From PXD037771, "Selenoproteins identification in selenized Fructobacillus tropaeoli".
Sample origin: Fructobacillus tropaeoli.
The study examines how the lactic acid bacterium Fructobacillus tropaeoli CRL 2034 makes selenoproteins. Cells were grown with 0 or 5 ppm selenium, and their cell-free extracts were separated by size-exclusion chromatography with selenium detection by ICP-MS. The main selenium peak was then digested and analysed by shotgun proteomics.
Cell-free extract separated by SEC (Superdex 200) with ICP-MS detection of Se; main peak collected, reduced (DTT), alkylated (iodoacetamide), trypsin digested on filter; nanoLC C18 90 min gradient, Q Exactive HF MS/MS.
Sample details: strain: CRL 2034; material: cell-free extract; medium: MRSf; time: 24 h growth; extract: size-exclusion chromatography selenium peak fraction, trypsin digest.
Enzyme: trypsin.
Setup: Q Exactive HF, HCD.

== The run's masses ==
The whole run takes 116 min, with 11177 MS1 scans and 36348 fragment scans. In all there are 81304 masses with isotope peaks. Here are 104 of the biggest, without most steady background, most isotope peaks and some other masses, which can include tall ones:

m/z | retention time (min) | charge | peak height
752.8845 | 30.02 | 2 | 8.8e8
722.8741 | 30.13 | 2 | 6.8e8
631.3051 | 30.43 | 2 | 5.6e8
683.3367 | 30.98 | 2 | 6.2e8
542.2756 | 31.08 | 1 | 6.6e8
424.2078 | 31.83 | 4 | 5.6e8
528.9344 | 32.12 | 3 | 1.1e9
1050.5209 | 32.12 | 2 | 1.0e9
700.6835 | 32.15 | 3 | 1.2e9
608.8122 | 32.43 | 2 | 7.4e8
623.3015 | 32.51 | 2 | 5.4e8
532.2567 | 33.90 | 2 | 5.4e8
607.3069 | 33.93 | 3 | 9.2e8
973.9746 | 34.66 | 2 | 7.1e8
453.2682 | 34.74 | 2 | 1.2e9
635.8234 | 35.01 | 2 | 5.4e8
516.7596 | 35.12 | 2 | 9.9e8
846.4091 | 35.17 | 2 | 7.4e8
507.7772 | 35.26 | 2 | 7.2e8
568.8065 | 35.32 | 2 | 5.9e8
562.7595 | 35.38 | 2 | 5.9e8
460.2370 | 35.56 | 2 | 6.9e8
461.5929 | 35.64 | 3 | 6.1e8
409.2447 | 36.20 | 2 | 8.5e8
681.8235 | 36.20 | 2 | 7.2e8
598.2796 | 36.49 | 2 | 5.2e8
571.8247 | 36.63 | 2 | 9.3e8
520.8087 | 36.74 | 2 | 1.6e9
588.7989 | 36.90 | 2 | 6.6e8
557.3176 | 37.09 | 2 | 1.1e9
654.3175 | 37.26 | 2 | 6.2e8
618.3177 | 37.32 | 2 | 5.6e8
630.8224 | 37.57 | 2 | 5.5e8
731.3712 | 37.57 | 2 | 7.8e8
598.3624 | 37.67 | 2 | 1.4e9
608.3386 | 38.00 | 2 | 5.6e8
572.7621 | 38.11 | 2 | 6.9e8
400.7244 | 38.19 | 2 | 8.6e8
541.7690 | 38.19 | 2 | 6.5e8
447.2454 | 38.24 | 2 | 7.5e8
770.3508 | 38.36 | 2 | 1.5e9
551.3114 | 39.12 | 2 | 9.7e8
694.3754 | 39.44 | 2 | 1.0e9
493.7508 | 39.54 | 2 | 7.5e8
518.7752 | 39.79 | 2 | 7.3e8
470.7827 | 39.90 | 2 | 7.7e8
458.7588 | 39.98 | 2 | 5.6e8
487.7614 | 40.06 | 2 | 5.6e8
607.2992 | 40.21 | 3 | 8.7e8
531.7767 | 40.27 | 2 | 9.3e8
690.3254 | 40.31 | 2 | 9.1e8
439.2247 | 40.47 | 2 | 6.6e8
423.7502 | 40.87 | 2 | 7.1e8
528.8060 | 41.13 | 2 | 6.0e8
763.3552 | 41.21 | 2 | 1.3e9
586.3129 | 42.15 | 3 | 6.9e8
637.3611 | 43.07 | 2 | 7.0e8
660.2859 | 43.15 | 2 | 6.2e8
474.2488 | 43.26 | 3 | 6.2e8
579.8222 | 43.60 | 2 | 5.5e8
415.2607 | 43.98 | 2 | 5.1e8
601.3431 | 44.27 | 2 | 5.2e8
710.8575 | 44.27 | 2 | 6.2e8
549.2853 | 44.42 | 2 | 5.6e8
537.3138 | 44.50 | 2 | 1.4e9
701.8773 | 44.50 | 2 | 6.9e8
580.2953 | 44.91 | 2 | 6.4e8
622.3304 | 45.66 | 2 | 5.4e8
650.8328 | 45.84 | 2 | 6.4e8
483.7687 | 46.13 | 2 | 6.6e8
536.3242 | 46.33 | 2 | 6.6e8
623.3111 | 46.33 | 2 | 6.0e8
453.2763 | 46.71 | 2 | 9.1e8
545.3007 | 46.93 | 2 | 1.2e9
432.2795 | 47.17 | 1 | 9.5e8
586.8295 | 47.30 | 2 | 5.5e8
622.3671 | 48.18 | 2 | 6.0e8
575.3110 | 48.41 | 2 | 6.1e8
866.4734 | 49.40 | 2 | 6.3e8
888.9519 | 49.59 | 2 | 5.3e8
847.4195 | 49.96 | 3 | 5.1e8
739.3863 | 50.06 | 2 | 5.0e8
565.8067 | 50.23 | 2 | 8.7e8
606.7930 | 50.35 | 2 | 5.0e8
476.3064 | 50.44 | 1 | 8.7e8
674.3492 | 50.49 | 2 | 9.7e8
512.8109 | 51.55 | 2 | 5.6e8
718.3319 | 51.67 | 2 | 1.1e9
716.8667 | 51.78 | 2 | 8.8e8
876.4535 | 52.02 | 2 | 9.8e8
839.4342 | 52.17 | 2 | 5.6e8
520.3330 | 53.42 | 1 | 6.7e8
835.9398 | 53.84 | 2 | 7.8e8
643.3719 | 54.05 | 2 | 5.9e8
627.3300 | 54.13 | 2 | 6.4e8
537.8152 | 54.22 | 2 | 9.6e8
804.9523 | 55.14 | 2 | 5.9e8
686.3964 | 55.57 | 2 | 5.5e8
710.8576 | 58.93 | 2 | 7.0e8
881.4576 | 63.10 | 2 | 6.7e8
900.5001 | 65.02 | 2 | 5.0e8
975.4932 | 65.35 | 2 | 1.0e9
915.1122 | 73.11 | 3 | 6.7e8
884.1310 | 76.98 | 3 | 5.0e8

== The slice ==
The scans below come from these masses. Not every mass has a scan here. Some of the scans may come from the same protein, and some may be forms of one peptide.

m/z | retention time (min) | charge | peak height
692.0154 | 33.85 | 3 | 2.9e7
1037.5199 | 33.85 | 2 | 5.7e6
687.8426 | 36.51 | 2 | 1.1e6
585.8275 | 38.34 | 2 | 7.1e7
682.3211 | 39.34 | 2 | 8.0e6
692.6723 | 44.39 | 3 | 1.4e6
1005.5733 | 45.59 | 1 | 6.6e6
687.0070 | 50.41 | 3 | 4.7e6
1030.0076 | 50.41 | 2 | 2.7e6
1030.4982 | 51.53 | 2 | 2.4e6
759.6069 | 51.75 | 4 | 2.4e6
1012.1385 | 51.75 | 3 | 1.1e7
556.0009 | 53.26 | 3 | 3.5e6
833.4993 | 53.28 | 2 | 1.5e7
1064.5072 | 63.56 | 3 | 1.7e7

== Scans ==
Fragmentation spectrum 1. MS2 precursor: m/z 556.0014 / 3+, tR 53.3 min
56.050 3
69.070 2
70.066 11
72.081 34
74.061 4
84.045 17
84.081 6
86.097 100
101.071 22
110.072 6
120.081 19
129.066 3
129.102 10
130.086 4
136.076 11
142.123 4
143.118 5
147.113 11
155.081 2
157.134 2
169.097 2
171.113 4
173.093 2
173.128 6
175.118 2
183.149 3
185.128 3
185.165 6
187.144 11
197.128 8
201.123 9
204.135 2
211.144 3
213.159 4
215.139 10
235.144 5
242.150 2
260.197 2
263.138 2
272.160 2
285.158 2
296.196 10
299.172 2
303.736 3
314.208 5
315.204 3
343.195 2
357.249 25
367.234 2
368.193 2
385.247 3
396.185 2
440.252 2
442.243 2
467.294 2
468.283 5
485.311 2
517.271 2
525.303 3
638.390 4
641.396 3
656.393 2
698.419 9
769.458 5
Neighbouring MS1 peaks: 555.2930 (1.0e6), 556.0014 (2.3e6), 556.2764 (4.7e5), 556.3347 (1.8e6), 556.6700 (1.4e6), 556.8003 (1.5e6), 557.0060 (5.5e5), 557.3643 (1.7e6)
Rank 1: ITVIATGLQAGGVQPLK (99%)
Peak labels:
56.050 3 unknown
69.070 2 unknown
70.066 11 immonium P
72.081 34 immonium V
74.061 4 y1²⁺
84.045 17 immonium Q-NH3
84.081 6 immonium K-NH3
86.097 100 immonium L/I
101.071 22 immonium Q
110.072 6 unknown
120.081 19 unknown
129.066 3 internal-AG
129.102 10 y1-H2O
130.086 4 y1-NH3
136.076 11 unknown
142.123 4 unknown
143.118 5 internal-GL-CO
147.113 11 y1
155.081 2 internal-AT-H2O
157.134 2 internal-IA-CO
169.097 2 unknown
171.113 4 internal-GL
173.093 2 internal-AT
173.128 6 internal-TV-CO
175.118 2 unknown
183.149 3 internal-PL-CO
185.128 3 internal-IA
185.165 6 internal-VI-CO
187.144 11 a2
197.128 8 b2-H2O
201.123 9 internal-TV
204.135 2 unknown
211.144 3 internal-PL
213.159 4 internal-VI
215.139 10 b2
235.144 5 unknown
242.150 2 internal-LQ
260.197 2 y2
263.138 2 unknown
272.160 2 internal-TGL
285.158 2 unknown
296.196 10 b3-H2O
299.172 2 internal-GLQ
303.736 3 unknown
314.208 5 b3
315.204 3 unknown
343.195 2 internal-IATG
357.249 25 y3
367.234 2 unknown
368.193 2 unknown
385.247 3 internal-TVIA
396.185 2 unknown
440.252 2 unknown
442.243 2 unknown
467.294 2 y4-H2O
468.283 5 y4-NH3
485.311 2 y4
517.271 2 unknown
525.303 3 unknown
638.390 4 b7-H2O
641.396 3 y6
656.393 2 b7
698.419 9 y7
769.458 5 y8

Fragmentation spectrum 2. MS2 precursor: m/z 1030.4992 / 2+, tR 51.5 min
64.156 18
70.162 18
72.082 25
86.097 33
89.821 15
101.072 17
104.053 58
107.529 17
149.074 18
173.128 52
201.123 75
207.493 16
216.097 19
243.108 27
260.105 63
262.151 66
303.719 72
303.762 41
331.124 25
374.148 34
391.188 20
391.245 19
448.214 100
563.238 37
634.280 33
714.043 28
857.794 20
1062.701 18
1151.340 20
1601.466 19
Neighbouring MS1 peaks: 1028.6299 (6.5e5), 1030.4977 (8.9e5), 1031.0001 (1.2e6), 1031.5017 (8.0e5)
Rank 1: unknown

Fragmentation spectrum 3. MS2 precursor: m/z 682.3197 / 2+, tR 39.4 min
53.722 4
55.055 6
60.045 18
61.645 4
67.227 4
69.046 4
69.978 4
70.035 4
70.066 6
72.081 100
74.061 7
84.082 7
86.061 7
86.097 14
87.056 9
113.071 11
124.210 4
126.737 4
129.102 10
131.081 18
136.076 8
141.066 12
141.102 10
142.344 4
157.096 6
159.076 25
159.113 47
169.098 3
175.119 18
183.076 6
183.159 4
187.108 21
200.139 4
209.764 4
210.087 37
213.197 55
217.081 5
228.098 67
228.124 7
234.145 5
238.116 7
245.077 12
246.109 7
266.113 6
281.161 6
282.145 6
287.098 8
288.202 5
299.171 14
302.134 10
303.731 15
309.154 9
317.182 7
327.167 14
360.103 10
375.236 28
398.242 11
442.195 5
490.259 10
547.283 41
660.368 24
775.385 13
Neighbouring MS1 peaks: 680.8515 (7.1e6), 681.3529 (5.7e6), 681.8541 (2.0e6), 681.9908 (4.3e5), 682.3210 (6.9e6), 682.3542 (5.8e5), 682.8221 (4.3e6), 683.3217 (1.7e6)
Rank 1: GTSVDEDLGDSIR (99%)
Peak labels:
53.722 4 unknown
55.055 6 unknown
60.045 18 immonium S
61.645 4 unknown
67.227 4 unknown
69.046 4 unknown
69.978 4 unknown
70.035 4 unknown
70.066 6 unknown
72.081 100 immonium V
74.061 7 immonium T
84.082 7 unknown
86.061 7 unknown
86.097 14 immonium L/I
87.056 9 unknown
113.071 11 unknown
124.210 4 unknown
126.737 4 unknown
129.102 10 unknown
131.081 18 a2
136.076 8 unknown
141.066 12 b2-H2O
141.102 10 unknown
142.344 4 unknown
157.096 6 unknown
159.076 25 b2
159.113 47 internal-SV-CO
169.098 3 internal-SV-H2O
175.119 18 y1
183.076 6 unknown
183.159 4 unknown
187.108 21 internal-SV
200.139 4 unknown
209.764 4 unknown
210.087 37 unknown
213.197 55 unknown
217.081 5 internal-DE-CO
228.098 67 b3-H2O
228.124 7 unknown
234.145 5 unknown
238.116 7 unknown
245.077 12 internal-DE
246.109 7 b3
266.113 6 unknown
281.161 6 unknown
282.145 6 unknown
287.098 8 unknown
288.202 5 y2
299.171 14 unknown
302.134 10 internal-SVD
303.731 15 unknown
309.154 9 unknown
317.182 7 unknown
327.167 14 b4-H2O
360.103 10 internal-DED
375.236 28 y3
398.242 11 unknown
442.195 5 b5-H2O
490.259 10 y4
547.283 41 y5
660.368 24 y6
775.385 13 y7

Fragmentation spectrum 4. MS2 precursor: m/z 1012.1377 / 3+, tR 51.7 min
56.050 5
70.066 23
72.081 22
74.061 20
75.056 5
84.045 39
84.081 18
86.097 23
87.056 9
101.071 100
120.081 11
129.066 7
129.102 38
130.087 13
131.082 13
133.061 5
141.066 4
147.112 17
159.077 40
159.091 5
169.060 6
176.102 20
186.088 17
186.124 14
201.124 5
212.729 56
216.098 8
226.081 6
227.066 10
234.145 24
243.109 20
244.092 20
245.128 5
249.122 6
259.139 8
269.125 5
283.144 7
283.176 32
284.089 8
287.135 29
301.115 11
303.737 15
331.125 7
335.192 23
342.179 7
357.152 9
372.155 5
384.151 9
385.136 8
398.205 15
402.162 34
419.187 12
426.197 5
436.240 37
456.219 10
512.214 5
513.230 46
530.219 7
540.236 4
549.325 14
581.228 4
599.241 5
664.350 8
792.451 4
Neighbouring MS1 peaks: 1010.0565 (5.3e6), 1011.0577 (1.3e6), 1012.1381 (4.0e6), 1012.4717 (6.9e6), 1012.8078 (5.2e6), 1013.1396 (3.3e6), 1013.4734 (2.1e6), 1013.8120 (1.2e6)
Rank 1: TGQDQSLNQNVPGKDDPFENWDITTSK (90%)
Peak labels:
56.050 5 unknown
70.066 23 immonium P
72.081 22 immonium V
74.061 20 y1²⁺
75.056 5 unknown
84.045 39 immonium E-H2O
84.081 18 immonium K-NH3
86.097 23 immonium L/I
87.056 9 immonium N
101.071 100 immonium Q
120.081 11 immonium F
129.066 7 unknown
129.102 38 y1-H2O
130.087 13 y1-NH3
131.082 13 a2
133.061 5 unknown
141.066 4 b2-H2O
147.112 17 y1
159.077 40 b2
159.091 5 immonium W
169.060 6 unknown
176.102 20 unknown
186.088 17 unknown
186.124 14 unknown
201.124 5 unknown
212.729 56 unknown
216.098 8 unknown
226.081 6 unknown
227.066 10 unknown
234.145 24 y2
243.109 20 unknown
244.092 20 unknown
245.128 5 unknown
249.122 6 unknown
259.139 8 a3
269.125 5 b3-H2O
283.144 7 unknown
283.176 32 internal-PGK
284.089 8 unknown
287.135 29 b3
301.115 11 internal-GQD
303.737 15 unknown
331.125 7 internal-DQS
335.192 23 y3
342.179 7 internal-QNV
357.152 9 internal-NQN
372.155 5 unknown
384.151 9 b4-H2O
385.136 8 b4-NH3
398.205 15 internal-PGKD
402.162 34 b4
419.187 12 unknown
426.197 5 unknown
436.240 37 y4
456.219 10 internal-NQNV
512.214 5 b5-H2O
513.230 46 internal-PGKDD
530.219 7 b5
540.236 4 unknown
549.325 14 y5
581.228 4 unknown
599.241 5 b6-H2O
664.350 8 y6
792.451 4 unknown

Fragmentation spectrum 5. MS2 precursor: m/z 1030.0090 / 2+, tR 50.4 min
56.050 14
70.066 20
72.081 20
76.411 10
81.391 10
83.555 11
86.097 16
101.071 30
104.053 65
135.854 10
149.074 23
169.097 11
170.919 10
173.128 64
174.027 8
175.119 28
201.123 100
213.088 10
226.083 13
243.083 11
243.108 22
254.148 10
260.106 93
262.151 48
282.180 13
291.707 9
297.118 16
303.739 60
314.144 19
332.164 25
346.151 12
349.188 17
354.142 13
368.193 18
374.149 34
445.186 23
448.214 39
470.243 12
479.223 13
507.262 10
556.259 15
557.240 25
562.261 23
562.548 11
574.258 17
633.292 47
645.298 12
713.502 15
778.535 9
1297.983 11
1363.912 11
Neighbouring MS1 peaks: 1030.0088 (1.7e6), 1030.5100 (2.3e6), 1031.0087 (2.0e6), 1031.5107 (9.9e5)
Rank 1: TVMQNAGPALMGVGVANGESR (90%)
Peak labels:
56.050 14 unknown
70.066 20 immonium P
72.081 20 immonium V
76.411 10 unknown
81.391 10 unknown
83.555 11 unknown
86.097 16 immonium L/I
101.071 30 immonium Q
104.053 65 immonium M
135.854 10 unknown
149.074 23 unknown
169.097 11 internal-PA
170.919 10 unknown
173.128 64 a2
174.027 8 unknown
175.119 28 y1
201.123 100 b2
213.088 10 unknown
226.083 13 unknown
243.083 11 unknown
243.108 22 internal-QN
254.148 10 unknown
260.106 93 internal-MQ
262.151 48 y2
282.180 13 internal-PAL
291.707 9 unknown
297.118 16 unknown
303.739 60 unknown
314.144 19 internal-QNA
332.164 25 b3
346.151 12 unknown
349.188 17 unknown
354.142 13 unknown
368.193 18 unknown
374.149 34 internal-MQN
445.186 23 internal-MQNA
448.214 39 y4
470.243 12 internal-PALMG
479.223 13 unknown
507.262 10 unknown
556.259 15 b5-H2O
557.240 25 b5-NH3
562.261 23 y5
562.548 11 unknown
574.258 17 b5
633.292 47 y6
645.298 12 b6
713.502 15 unknown
778.535 9 unknown
1297.983 11 unknown
1363.912 11 unknown

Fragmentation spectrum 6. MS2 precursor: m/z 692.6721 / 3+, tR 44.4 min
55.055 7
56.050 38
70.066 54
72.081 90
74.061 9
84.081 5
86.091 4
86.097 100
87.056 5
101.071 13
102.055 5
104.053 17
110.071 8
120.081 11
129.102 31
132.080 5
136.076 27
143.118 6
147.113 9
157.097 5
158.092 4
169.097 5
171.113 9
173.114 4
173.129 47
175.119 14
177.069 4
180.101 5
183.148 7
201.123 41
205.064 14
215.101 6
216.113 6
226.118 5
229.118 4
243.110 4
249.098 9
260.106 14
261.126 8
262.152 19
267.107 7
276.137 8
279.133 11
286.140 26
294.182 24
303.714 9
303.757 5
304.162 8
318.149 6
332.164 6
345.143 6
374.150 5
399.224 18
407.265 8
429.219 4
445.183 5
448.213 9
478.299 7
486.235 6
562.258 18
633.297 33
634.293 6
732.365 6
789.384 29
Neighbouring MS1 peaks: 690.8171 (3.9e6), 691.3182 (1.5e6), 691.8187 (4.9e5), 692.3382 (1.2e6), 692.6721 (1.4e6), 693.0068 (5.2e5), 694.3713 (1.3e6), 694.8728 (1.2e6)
Rank 1: TVMQNAGPALM(+15.99)GVGVANGESR selected as M+1 (85%)
Peak labels:
55.055 7 unknown
56.050 38 unknown
70.066 54 immonium P
72.081 90 immonium V
74.061 9 a1
84.081 5 unknown
86.091 4 unknown
86.097 100 immonium L/I
87.056 5 immonium N
101.071 13 immonium Q
102.055 5 immonium E
104.053 17 immonium M
110.071 8 unknown
120.081 11 unknown
129.102 31 internal-GV-CO
132.080 5 unknown
136.076 27 unknown
143.118 6 internal-VA-CO
147.113 9 unknown
157.097 5 internal-GV
158.092 4 y1-NH3
169.097 5 internal-PA
171.113 9 internal-VA
173.114 4 unknown
173.129 47 a2
175.119 14 y1
177.069 4 internal-M(+15.99)G-CO
180.101 5 unknown
183.148 7 unknown
201.123 41 b2
205.064 14 internal-M(+15.99)G
215.101 6 unknown
216.113 6 unknown
226.118 5 internal-AGP
229.118 4 unknown
243.110 4 internal-QN
249.098 9 unknown
260.106 14 internal-MQ
261.126 8 internal-LM(+15.99)
262.152 19 y2
267.107 7 unknown
276.137 8 unknown
279.133 11 unknown
286.140 26 unknown
294.182 24 unknown
303.714 9 unknown
303.757 5 unknown
304.162 8 unknown
318.149 6 internal-LM(+15.99)G
332.164 6 b3
345.143 6 unknown
374.150 5 internal-MQN
399.224 18 unknown
407.265 8 unknown
429.219 4 internal-PALM(+15.99)
445.183 5 unknown
448.213 9 y4
478.299 7 unknown
486.235 6 internal-PALM(+15.99)G
562.258 18 y5
633.297 33 y6
634.293 6 unknown
732.365 6 y7
789.384 29 y8

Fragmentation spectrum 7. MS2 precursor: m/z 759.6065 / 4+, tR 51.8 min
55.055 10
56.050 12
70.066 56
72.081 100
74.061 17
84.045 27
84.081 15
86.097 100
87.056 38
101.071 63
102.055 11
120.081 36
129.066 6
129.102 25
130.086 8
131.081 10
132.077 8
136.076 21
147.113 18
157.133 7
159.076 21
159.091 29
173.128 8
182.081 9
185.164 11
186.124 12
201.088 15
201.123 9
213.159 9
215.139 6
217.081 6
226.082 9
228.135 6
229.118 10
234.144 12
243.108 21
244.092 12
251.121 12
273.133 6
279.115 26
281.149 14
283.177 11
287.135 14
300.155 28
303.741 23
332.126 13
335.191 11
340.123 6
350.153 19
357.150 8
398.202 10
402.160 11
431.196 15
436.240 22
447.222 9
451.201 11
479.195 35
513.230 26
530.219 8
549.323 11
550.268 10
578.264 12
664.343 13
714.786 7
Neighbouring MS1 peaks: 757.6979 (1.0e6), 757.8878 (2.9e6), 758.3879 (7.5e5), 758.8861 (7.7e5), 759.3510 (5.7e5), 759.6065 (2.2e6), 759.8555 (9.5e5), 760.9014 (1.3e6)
Rank 1: TGQDQSLNQNVPGKDDPFENWDITTSK selected as M+1 (85%)
Peak labels:
55.055 10 unknown
56.050 12 unknown
70.066 56 immonium P
72.081 100 immonium V
74.061 17 y1²⁺
84.045 27 immonium E-H2O
84.081 15 immonium K-NH3
86.097 100 immonium L/I
87.056 38 immonium N
101.071 63 immonium Q
102.055 11 immonium E
120.081 36 immonium F
129.066 6 unknown
129.102 25 y1-H2O
130.086 8 y1-NH3
131.081 10 a2
132.077 8 unknown
136.076 21 unknown
147.113 18 y1
157.133 7 unknown
159.076 21 b2
159.091 29 unknown
173.128 8 internal-SL-CO
182.081 9 unknown
185.164 11 unknown
186.124 12 internal-GK
201.088 15 unknown
201.123 9 internal-SL
213.159 9 unknown
215.139 6 internal-IT
217.081 6 unknown
226.082 9 unknown
228.135 6 internal-LN
229.118 10 internal-DI
234.144 12 y2
243.108 21 internal-NQ
244.092 12 internal-QD
251.121 12 unknown
273.133 6 unknown
279.115 26 unknown
281.149 14 unknown
283.177 11 internal-PGK
287.135 14 b3
300.155 28 unknown
303.741 23 unknown
332.126 13 unknown
335.191 11 y3
340.123 6 unknown
350.153 19 unknown
357.150 8 internal-NQN
398.202 10 internal-PGKD
402.160 11 b4
431.196 15 unknown
436.240 22 y4
447.222 9 unknown
451.201 11 unknown
479.195 35 unknown
513.230 26 internal-PGKDD
530.219 8 b5
549.323 11 y5
550.268 10 unknown
578.264 12 unknown
664.343 13 unknown
714.786 7 unknown

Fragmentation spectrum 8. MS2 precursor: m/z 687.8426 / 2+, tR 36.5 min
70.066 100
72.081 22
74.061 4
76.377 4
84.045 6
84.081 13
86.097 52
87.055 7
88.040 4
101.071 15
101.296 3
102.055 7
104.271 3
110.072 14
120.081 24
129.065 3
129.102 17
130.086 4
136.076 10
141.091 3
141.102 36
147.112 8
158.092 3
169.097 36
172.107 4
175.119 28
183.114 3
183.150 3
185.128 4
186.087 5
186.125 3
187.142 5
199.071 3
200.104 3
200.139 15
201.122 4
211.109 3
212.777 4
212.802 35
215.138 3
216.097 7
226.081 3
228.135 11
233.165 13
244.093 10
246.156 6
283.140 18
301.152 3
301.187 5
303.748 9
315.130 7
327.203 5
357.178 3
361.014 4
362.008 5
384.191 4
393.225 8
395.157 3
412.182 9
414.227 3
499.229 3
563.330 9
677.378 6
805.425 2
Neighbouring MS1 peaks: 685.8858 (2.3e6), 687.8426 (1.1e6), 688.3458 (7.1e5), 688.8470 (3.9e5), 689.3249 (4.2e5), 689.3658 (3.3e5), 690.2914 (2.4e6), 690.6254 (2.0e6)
Rank 1: PANESAQNGLFAR (99%)
Peak labels:
70.066 100 immonium P
72.081 22 unknown
74.061 4 unknown
76.377 4 unknown
84.045 6 immonium E-H2O
84.081 13 unknown
86.097 52 immonium L/I
87.055 7 immonium N
88.040 4 unknown
101.071 15 immonium Q
101.296 3 unknown
102.055 7 immonium E
104.271 3 unknown
110.072 14 unknown
120.081 24 immonium F
129.065 3 unknown
129.102 17 unknown
130.086 4 unknown
136.076 10 unknown
141.091 3 unknown
141.102 36 a2
147.112 8 unknown
158.092 3 y1-NH3
169.097 36 b2
172.107 4 internal-AQ-CO
175.119 28 y1
183.114 3 unknown
183.150 3 unknown
185.128 4 unknown
186.087 5 internal-AN
186.125 3 unknown
187.142 5 unknown
199.071 3 unknown
200.104 3 internal-AQ
200.139 15 unknown
201.122 4 unknown
211.109 3 unknown
212.777 4 unknown
212.802 35 unknown
215.138 3 unknown
216.097 7 internal-NE-CO
226.081 3 internal-NE-H2O
228.135 11 unknown
233.165 13 unknown
244.093 10 internal-NE
246.156 6 y2
283.140 18 b3
301.152 3 unknown
301.187 5 unknown
303.748 9 unknown
315.130 7 internal-ANE
327.203 5 unknown
357.178 3 unknown
361.014 4 unknown
362.008 5 unknown
384.191 4 a4
393.225 8 y3
395.157 3 b4-NH3
412.182 9 b4
414.227 3 unknown
499.229 3 unknown
563.330 9 y5
677.378 6 y6
805.425 2 y7

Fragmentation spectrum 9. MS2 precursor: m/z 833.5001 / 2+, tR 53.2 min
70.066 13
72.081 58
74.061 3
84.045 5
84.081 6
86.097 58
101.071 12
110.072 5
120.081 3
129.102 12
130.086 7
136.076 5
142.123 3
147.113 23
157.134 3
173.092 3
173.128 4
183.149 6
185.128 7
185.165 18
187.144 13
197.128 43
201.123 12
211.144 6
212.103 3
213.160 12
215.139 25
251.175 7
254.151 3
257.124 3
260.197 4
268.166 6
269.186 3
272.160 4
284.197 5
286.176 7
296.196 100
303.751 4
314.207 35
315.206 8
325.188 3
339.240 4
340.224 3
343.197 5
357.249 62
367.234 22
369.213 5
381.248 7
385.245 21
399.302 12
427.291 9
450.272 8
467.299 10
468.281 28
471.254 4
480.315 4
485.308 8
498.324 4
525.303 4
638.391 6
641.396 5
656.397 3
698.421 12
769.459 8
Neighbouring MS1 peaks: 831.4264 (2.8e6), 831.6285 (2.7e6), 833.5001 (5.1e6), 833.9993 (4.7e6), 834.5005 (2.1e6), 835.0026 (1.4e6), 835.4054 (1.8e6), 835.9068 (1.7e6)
Same neutral mass as scan 1, at another charge and at about the same time. Recurring here: scan 1's b7, y1, y2, y3, y4, y6, y7 and y8.
Rank 1: ITVIATGLQAGGVQPLK (99%)
Peak labels:
70.066 13 immonium P
72.081 58 immonium V
74.061 3 immonium T
84.045 5 immonium Q-NH3
84.081 6 immonium K-NH3
86.097 58 immonium L/I
101.071 12 immonium Q
110.072 5 unknown
120.081 3 unknown
129.102 12 y1-H2O
130.086 7 y1-NH3
136.076 5 unknown
142.123 3 unknown
147.113 23 y1
157.134 3 internal-IA-CO
173.092 3 internal-AT
173.128 4 internal-TV-CO
183.149 6 internal-PL-CO
185.128 7 internal-IA
185.165 18 internal-VI-CO
187.144 13 a2
197.128 43 b2-H2O
201.123 12 internal-TV
211.144 6 internal-PL
212.103 3 unknown
213.160 12 internal-VI
215.139 25 b2
251.175 7 unknown
254.151 3 internal-TGL-H2O
257.124 3 internal-QAG
260.197 4 y2
268.166 6 internal-IAT-H2O
269.186 3 unknown
272.160 4 internal-TGL
284.197 5 internal-VIA
286.176 7 internal-IAT
296.196 100 b3-H2O
303.751 4 unknown
314.207 35 b3
315.206 8 unknown
325.188 3 internal-VQP
339.240 4 y3-H2O
340.224 3 y3-NH3
343.197 5 internal-IATG
357.249 62 y3
367.234 22 unknown
369.213 5 unknown
381.248 7 unknown
385.245 21 internal-TVIA
399.302 12 unknown
427.291 9 b4
450.272 8 unknown
467.299 10 y4-H2O
468.281 28 y4-NH3
471.254 4 unknown
480.315 4 b5-H2O
485.308 8 y4
498.324 4 b5
525.303 4 unknown
638.391 6 b7-H2O
641.396 5 y6
656.397 3 b7
698.421 12 y7
769.459 8 y8

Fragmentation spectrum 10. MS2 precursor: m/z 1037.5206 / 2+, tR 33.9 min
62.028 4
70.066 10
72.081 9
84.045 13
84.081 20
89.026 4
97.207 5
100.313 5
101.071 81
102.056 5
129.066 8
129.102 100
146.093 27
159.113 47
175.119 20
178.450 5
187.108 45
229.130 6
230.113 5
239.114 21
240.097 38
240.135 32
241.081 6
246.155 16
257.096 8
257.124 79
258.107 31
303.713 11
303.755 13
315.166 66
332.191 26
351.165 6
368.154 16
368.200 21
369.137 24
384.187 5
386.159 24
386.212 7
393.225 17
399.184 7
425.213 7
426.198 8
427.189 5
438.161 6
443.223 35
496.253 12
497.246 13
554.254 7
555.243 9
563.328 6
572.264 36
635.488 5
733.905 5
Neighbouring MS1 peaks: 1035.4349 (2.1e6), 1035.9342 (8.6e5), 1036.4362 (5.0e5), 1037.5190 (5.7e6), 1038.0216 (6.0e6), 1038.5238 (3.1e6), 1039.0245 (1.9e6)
Against scan 8, the neutral mass is about 699.36 Da heavier. Shared peaks include scan 8's y1, y2, y3 and y5.
Rank 1: SVQQEKPANESAQNGLFAR (90%)
Peak labels:
62.028 4 unknown
70.066 10 immonium P
72.081 9 immonium V
84.045 13 immonium E-H2O
84.081 20 immonium K-NH3
89.026 4 unknown
97.207 5 unknown
100.313 5 unknown
101.071 81 immonium Q
102.056 5 immonium E
129.066 8 unknown
129.102 100 unknown
146.093 27 unknown
159.113 47 a2
175.119 20 y1
178.450 5 unknown
187.108 45 b2
229.130 6 y2-NH3
230.113 5 unknown
239.114 21 unknown
240.097 38 unknown
240.135 32 unknown
241.081 6 unknown
246.155 16 y2
257.096 8 unknown
257.124 79 unknown
258.107 31 unknown
303.713 11 unknown
303.755 13 unknown
315.166 66 b3
332.191 26 unknown
351.165 6 unknown
368.154 16 unknown
368.200 21 unknown
369.137 24 unknown
384.187 5 unknown
386.159 24 unknown
386.212 7 unknown
393.225 17 y3
399.184 7 unknown
425.213 7 b4-H2O
426.198 8 b4-NH3
427.189 5 unknown
438.161 6 unknown
443.223 35 b4
496.253 12 unknown
497.246 13 unknown
554.254 7 b5-H2O
555.243 9 b5-NH3
563.328 6 y5
572.264 36 b5
635.488 5 unknown
733.905 5 unknown

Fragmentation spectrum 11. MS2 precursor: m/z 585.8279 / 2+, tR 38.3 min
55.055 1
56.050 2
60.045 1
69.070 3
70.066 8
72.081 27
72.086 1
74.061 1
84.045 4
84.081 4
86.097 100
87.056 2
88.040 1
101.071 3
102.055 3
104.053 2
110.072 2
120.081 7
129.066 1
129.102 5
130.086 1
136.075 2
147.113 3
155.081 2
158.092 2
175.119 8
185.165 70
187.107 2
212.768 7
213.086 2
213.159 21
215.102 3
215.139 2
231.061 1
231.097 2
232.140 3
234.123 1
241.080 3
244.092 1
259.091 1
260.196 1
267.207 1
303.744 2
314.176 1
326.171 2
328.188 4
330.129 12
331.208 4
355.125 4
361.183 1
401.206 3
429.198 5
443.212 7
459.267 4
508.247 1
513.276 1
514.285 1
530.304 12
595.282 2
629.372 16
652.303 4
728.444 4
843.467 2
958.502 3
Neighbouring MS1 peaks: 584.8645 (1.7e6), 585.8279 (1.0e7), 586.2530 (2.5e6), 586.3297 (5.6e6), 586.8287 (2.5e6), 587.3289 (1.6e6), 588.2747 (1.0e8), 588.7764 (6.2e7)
Rank 1: IVDDVVAQGVR (99%)
Peak labels:
55.055 1 unknown
56.050 2 unknown
60.045 1 unknown
69.070 3 unknown
70.066 8 unknown
72.081 27 immonium V
72.086 1 unknown
74.061 1 unknown
84.045 4 immonium Q-NH3
84.081 4 unknown
86.097 100 immonium L/I
87.056 2 unknown
88.040 1 immonium D
101.071 3 immonium Q
102.055 3 unknown
104.053 2 unknown
110.072 2 unknown
120.081 7 unknown
129.066 1 unknown
129.102 5 unknown
130.086 1 unknown
136.075 2 unknown
147.113 3 unknown
155.081 2 unknown
158.092 2 y1-NH3
175.119 8 y1
185.165 70 a2
187.107 2 internal-VD-CO
212.768 7 unknown
213.086 2 unknown
213.159 21 b2
215.102 3 internal-VD
215.139 2 unknown
231.061 1 internal-DD
231.097 2 unknown
232.140 3 unknown
234.123 1 unknown
241.080 3 unknown
244.092 1 unknown
259.091 1 unknown
260.196 1 unknown
267.207 1 unknown
303.744 2 unknown
314.176 1 unknown
326.171 2 unknown
328.188 4 b3
330.129 12 internal-VDD
331.208 4 y3
355.125 4 unknown
361.183 1 unknown
401.206 3 unknown
429.198 5 internal-VDDV
443.212 7 b4
459.267 4 y4
508.247 1 unknown
513.276 1 y5-NH3
514.285 1 unknown
530.304 12 y5
595.282 2 unknown
629.372 16 y6
652.303 4 unknown
728.444 4 y7
843.467 2 y8
958.502 3 y9
Another precursor seems to contribute: EENFGSFEGR, charge 2, m/z 586.25; its peaks: y2 232.140, b2 259.091, y3 361.183, y4 508.247, y5 595.282, y6 652.303

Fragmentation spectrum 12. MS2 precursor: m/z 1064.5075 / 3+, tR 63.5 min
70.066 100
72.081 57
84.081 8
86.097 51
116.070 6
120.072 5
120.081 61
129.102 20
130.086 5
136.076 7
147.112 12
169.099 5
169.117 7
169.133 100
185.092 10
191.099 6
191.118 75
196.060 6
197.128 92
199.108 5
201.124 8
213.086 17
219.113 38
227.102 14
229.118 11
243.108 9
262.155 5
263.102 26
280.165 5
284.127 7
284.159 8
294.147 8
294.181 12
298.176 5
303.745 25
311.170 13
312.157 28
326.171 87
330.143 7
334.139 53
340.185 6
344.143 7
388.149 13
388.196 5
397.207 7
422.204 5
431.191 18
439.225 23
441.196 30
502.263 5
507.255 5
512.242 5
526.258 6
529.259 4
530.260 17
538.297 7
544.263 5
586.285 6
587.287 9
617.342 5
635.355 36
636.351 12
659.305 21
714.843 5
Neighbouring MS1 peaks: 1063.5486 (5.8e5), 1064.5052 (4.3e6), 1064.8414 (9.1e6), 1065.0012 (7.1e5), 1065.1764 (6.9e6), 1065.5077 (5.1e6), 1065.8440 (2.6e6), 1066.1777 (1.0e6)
Rank 1: AFDPVEPVNQSIDLDLSNEDDDKPPFFK (90%)
Peak labels:
70.066 100 immonium P
72.081 57 immonium V
84.081 8 immonium K-NH3
86.097 51 immonium L/I
116.070 6 unknown
120.072 5 unknown
120.081 61 immonium F
129.102 20 y1-H2O
130.086 5 y1-NH3
136.076 7 unknown
147.112 12 y1
169.099 5 unknown
169.117 7 unknown
169.133 100 internal-PV-CO
185.092 10 internal-DP-CO
191.099 6 unknown
191.118 75 a2
196.060 6 unknown
197.128 92 internal-PV
199.108 5 internal-EP-CO
201.124 8 internal-SI
213.086 17 internal-DP
219.113 38 b2
227.102 14 internal-EP
229.118 11 internal-VE
243.108 9 internal-NQ
262.155 5 unknown
263.102 26 internal-FD
280.165 5 unknown
284.127 7 unknown
284.159 8 unknown
294.147 8 unknown
294.181 12 y2
298.176 5 unknown
303.745 25 unknown
311.170 13 internal-PVN
312.157 28 internal-DPV
326.171 87 internal-PVE
330.143 7 internal-NQS
334.139 53 b3
340.185 6 unknown
344.143 7 internal-DLD
388.149 13 unknown
388.196 5 unknown
397.207 7 unknown
422.204 5 unknown
431.191 18 b4
439.225 23 unknown
441.196 30 internal-DPVE
502.263 5 a5
507.255 5 unknown
512.242 5 unknown
526.258 6 internal-PVNQS
529.259 4 unknown
530.260 17 b5
538.297 7 y4
544.263 5 unknown
586.285 6 unknown
587.287 9 unknown
617.342 5 unknown
635.355 36 y5
636.351 12 unknown
659.305 21 b6
714.843 5 unknown

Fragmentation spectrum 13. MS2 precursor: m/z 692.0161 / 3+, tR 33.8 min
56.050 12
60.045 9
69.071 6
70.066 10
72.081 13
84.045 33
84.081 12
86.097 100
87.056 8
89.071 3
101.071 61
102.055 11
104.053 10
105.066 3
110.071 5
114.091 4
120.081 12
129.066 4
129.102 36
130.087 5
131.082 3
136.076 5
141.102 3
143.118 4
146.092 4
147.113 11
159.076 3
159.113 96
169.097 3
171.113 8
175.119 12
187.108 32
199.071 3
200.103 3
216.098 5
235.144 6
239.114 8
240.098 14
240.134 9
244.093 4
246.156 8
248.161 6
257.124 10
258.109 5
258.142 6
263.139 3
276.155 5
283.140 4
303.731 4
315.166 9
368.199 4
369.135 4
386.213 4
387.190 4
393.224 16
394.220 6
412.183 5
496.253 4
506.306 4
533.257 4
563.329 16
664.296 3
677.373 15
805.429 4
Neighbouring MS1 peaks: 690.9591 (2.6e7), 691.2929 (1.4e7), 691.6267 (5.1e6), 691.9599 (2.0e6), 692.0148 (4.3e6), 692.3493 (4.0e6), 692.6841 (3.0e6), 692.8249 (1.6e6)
The same neutral mass as scan 10, in a different charge state and at about the same time. Shared peaks include that scan's b2, b3, y1, y2, y3 and y5.
Rank 1: SVQQEKPANESAQNGLFAR (99%)
Peak labels:
56.050 12 unknown
60.045 9 a1
69.071 6 unknown
70.066 10 immonium P
72.081 13 immonium V
84.045 33 immonium E-H2O
84.081 12 immonium K-NH3
86.097 100 immonium L/I
87.056 8 immonium N
89.071 3 unknown
101.071 61 immonium Q
102.055 11 immonium E
104.053 10 unknown
105.066 3 unknown
110.071 5 unknown
114.091 4 unknown
120.081 12 immonium F
129.066 4 unknown
129.102 36 unknown
130.087 5 unknown
131.082 3 internal-SA-CO
136.076 5 unknown
141.102 3 unknown
143.118 4 internal-GL-CO
146.092 4 unknown
147.113 11 unknown
159.076 3 internal-SA
159.113 96 a2
169.097 3 b2-H2O
171.113 8 internal-GL
175.119 12 y1
187.108 32 b2
199.071 3 unknown
200.103 3 internal-AQ
216.098 5 internal-NE-CO
235.144 6 unknown
239.114 8 unknown
240.098 14 internal-QE-H2O
240.134 9 internal-EK-H2O
244.093 4 internal-NE
246.156 8 y2
248.161 6 unknown
257.124 10 internal-QQ
258.109 5 internal-QE
258.142 6 internal-EK
263.139 3 unknown
276.155 5 unknown
283.140 4 internal-PAN
303.731 4 unknown
315.166 9 b3
368.199 4 unknown
369.135 4 unknown
386.213 4 unknown
387.190 4 unknown
393.224 16 y3
394.220 6 unknown
412.183 5 internal-PANE
496.253 4 unknown
506.306 4 y4
533.257 4 unknown
563.329 16 y5
664.296 3 unknown
677.373 15 y6
805.429 4 y7

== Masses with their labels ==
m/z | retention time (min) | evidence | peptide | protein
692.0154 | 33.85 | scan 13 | SVQQEKPANESAQNGLFAR | ftsZ
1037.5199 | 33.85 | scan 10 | SVQQEKPANESAQNGLFAR | ftsZ
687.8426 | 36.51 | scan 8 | PANESAQNGLFAR | ftsZ
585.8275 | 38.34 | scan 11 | IVDDVVAQGVR | ftsZ
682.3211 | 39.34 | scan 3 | GTSVDEDLGDSIR | ftsZ
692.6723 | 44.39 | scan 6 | TVMQNAGPALM(+15.99)GVGVANGESR selected as M+1 | ftsZ
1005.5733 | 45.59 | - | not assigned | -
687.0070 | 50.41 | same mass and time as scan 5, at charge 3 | TVMQNAGPALMGVGVANGESR | ftsZ
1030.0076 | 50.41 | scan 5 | TVMQNAGPALMGVGVANGESR | ftsZ
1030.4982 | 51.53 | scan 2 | not assigned | -
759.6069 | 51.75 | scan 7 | TGQDQSLNQNVPGKDDPFENWDITTSK selected as M+1 | ftsZ
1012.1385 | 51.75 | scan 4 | TGQDQSLNQNVPGKDDPFENWDITTSK | ftsZ
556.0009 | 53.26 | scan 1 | ITVIATGLQAGGVQPLK | ftsZ
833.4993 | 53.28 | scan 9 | ITVIATGLQAGGVQPLK | ftsZ
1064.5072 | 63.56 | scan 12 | AFDPVEPVNQSIDLDLSNEDDDKPPFFK | ftsZ

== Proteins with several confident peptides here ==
- Scans 1, 3, 4, 5, 6, 7, 8, 9, 10, 11, 12 and 13: 8 peptides of Cell division protein FtsZ (ftsZ, A0A3F3GWZ9). These scans cover residues 187-197, 218-238, 297-326, 328-373 and 389-416 of its 418 residues.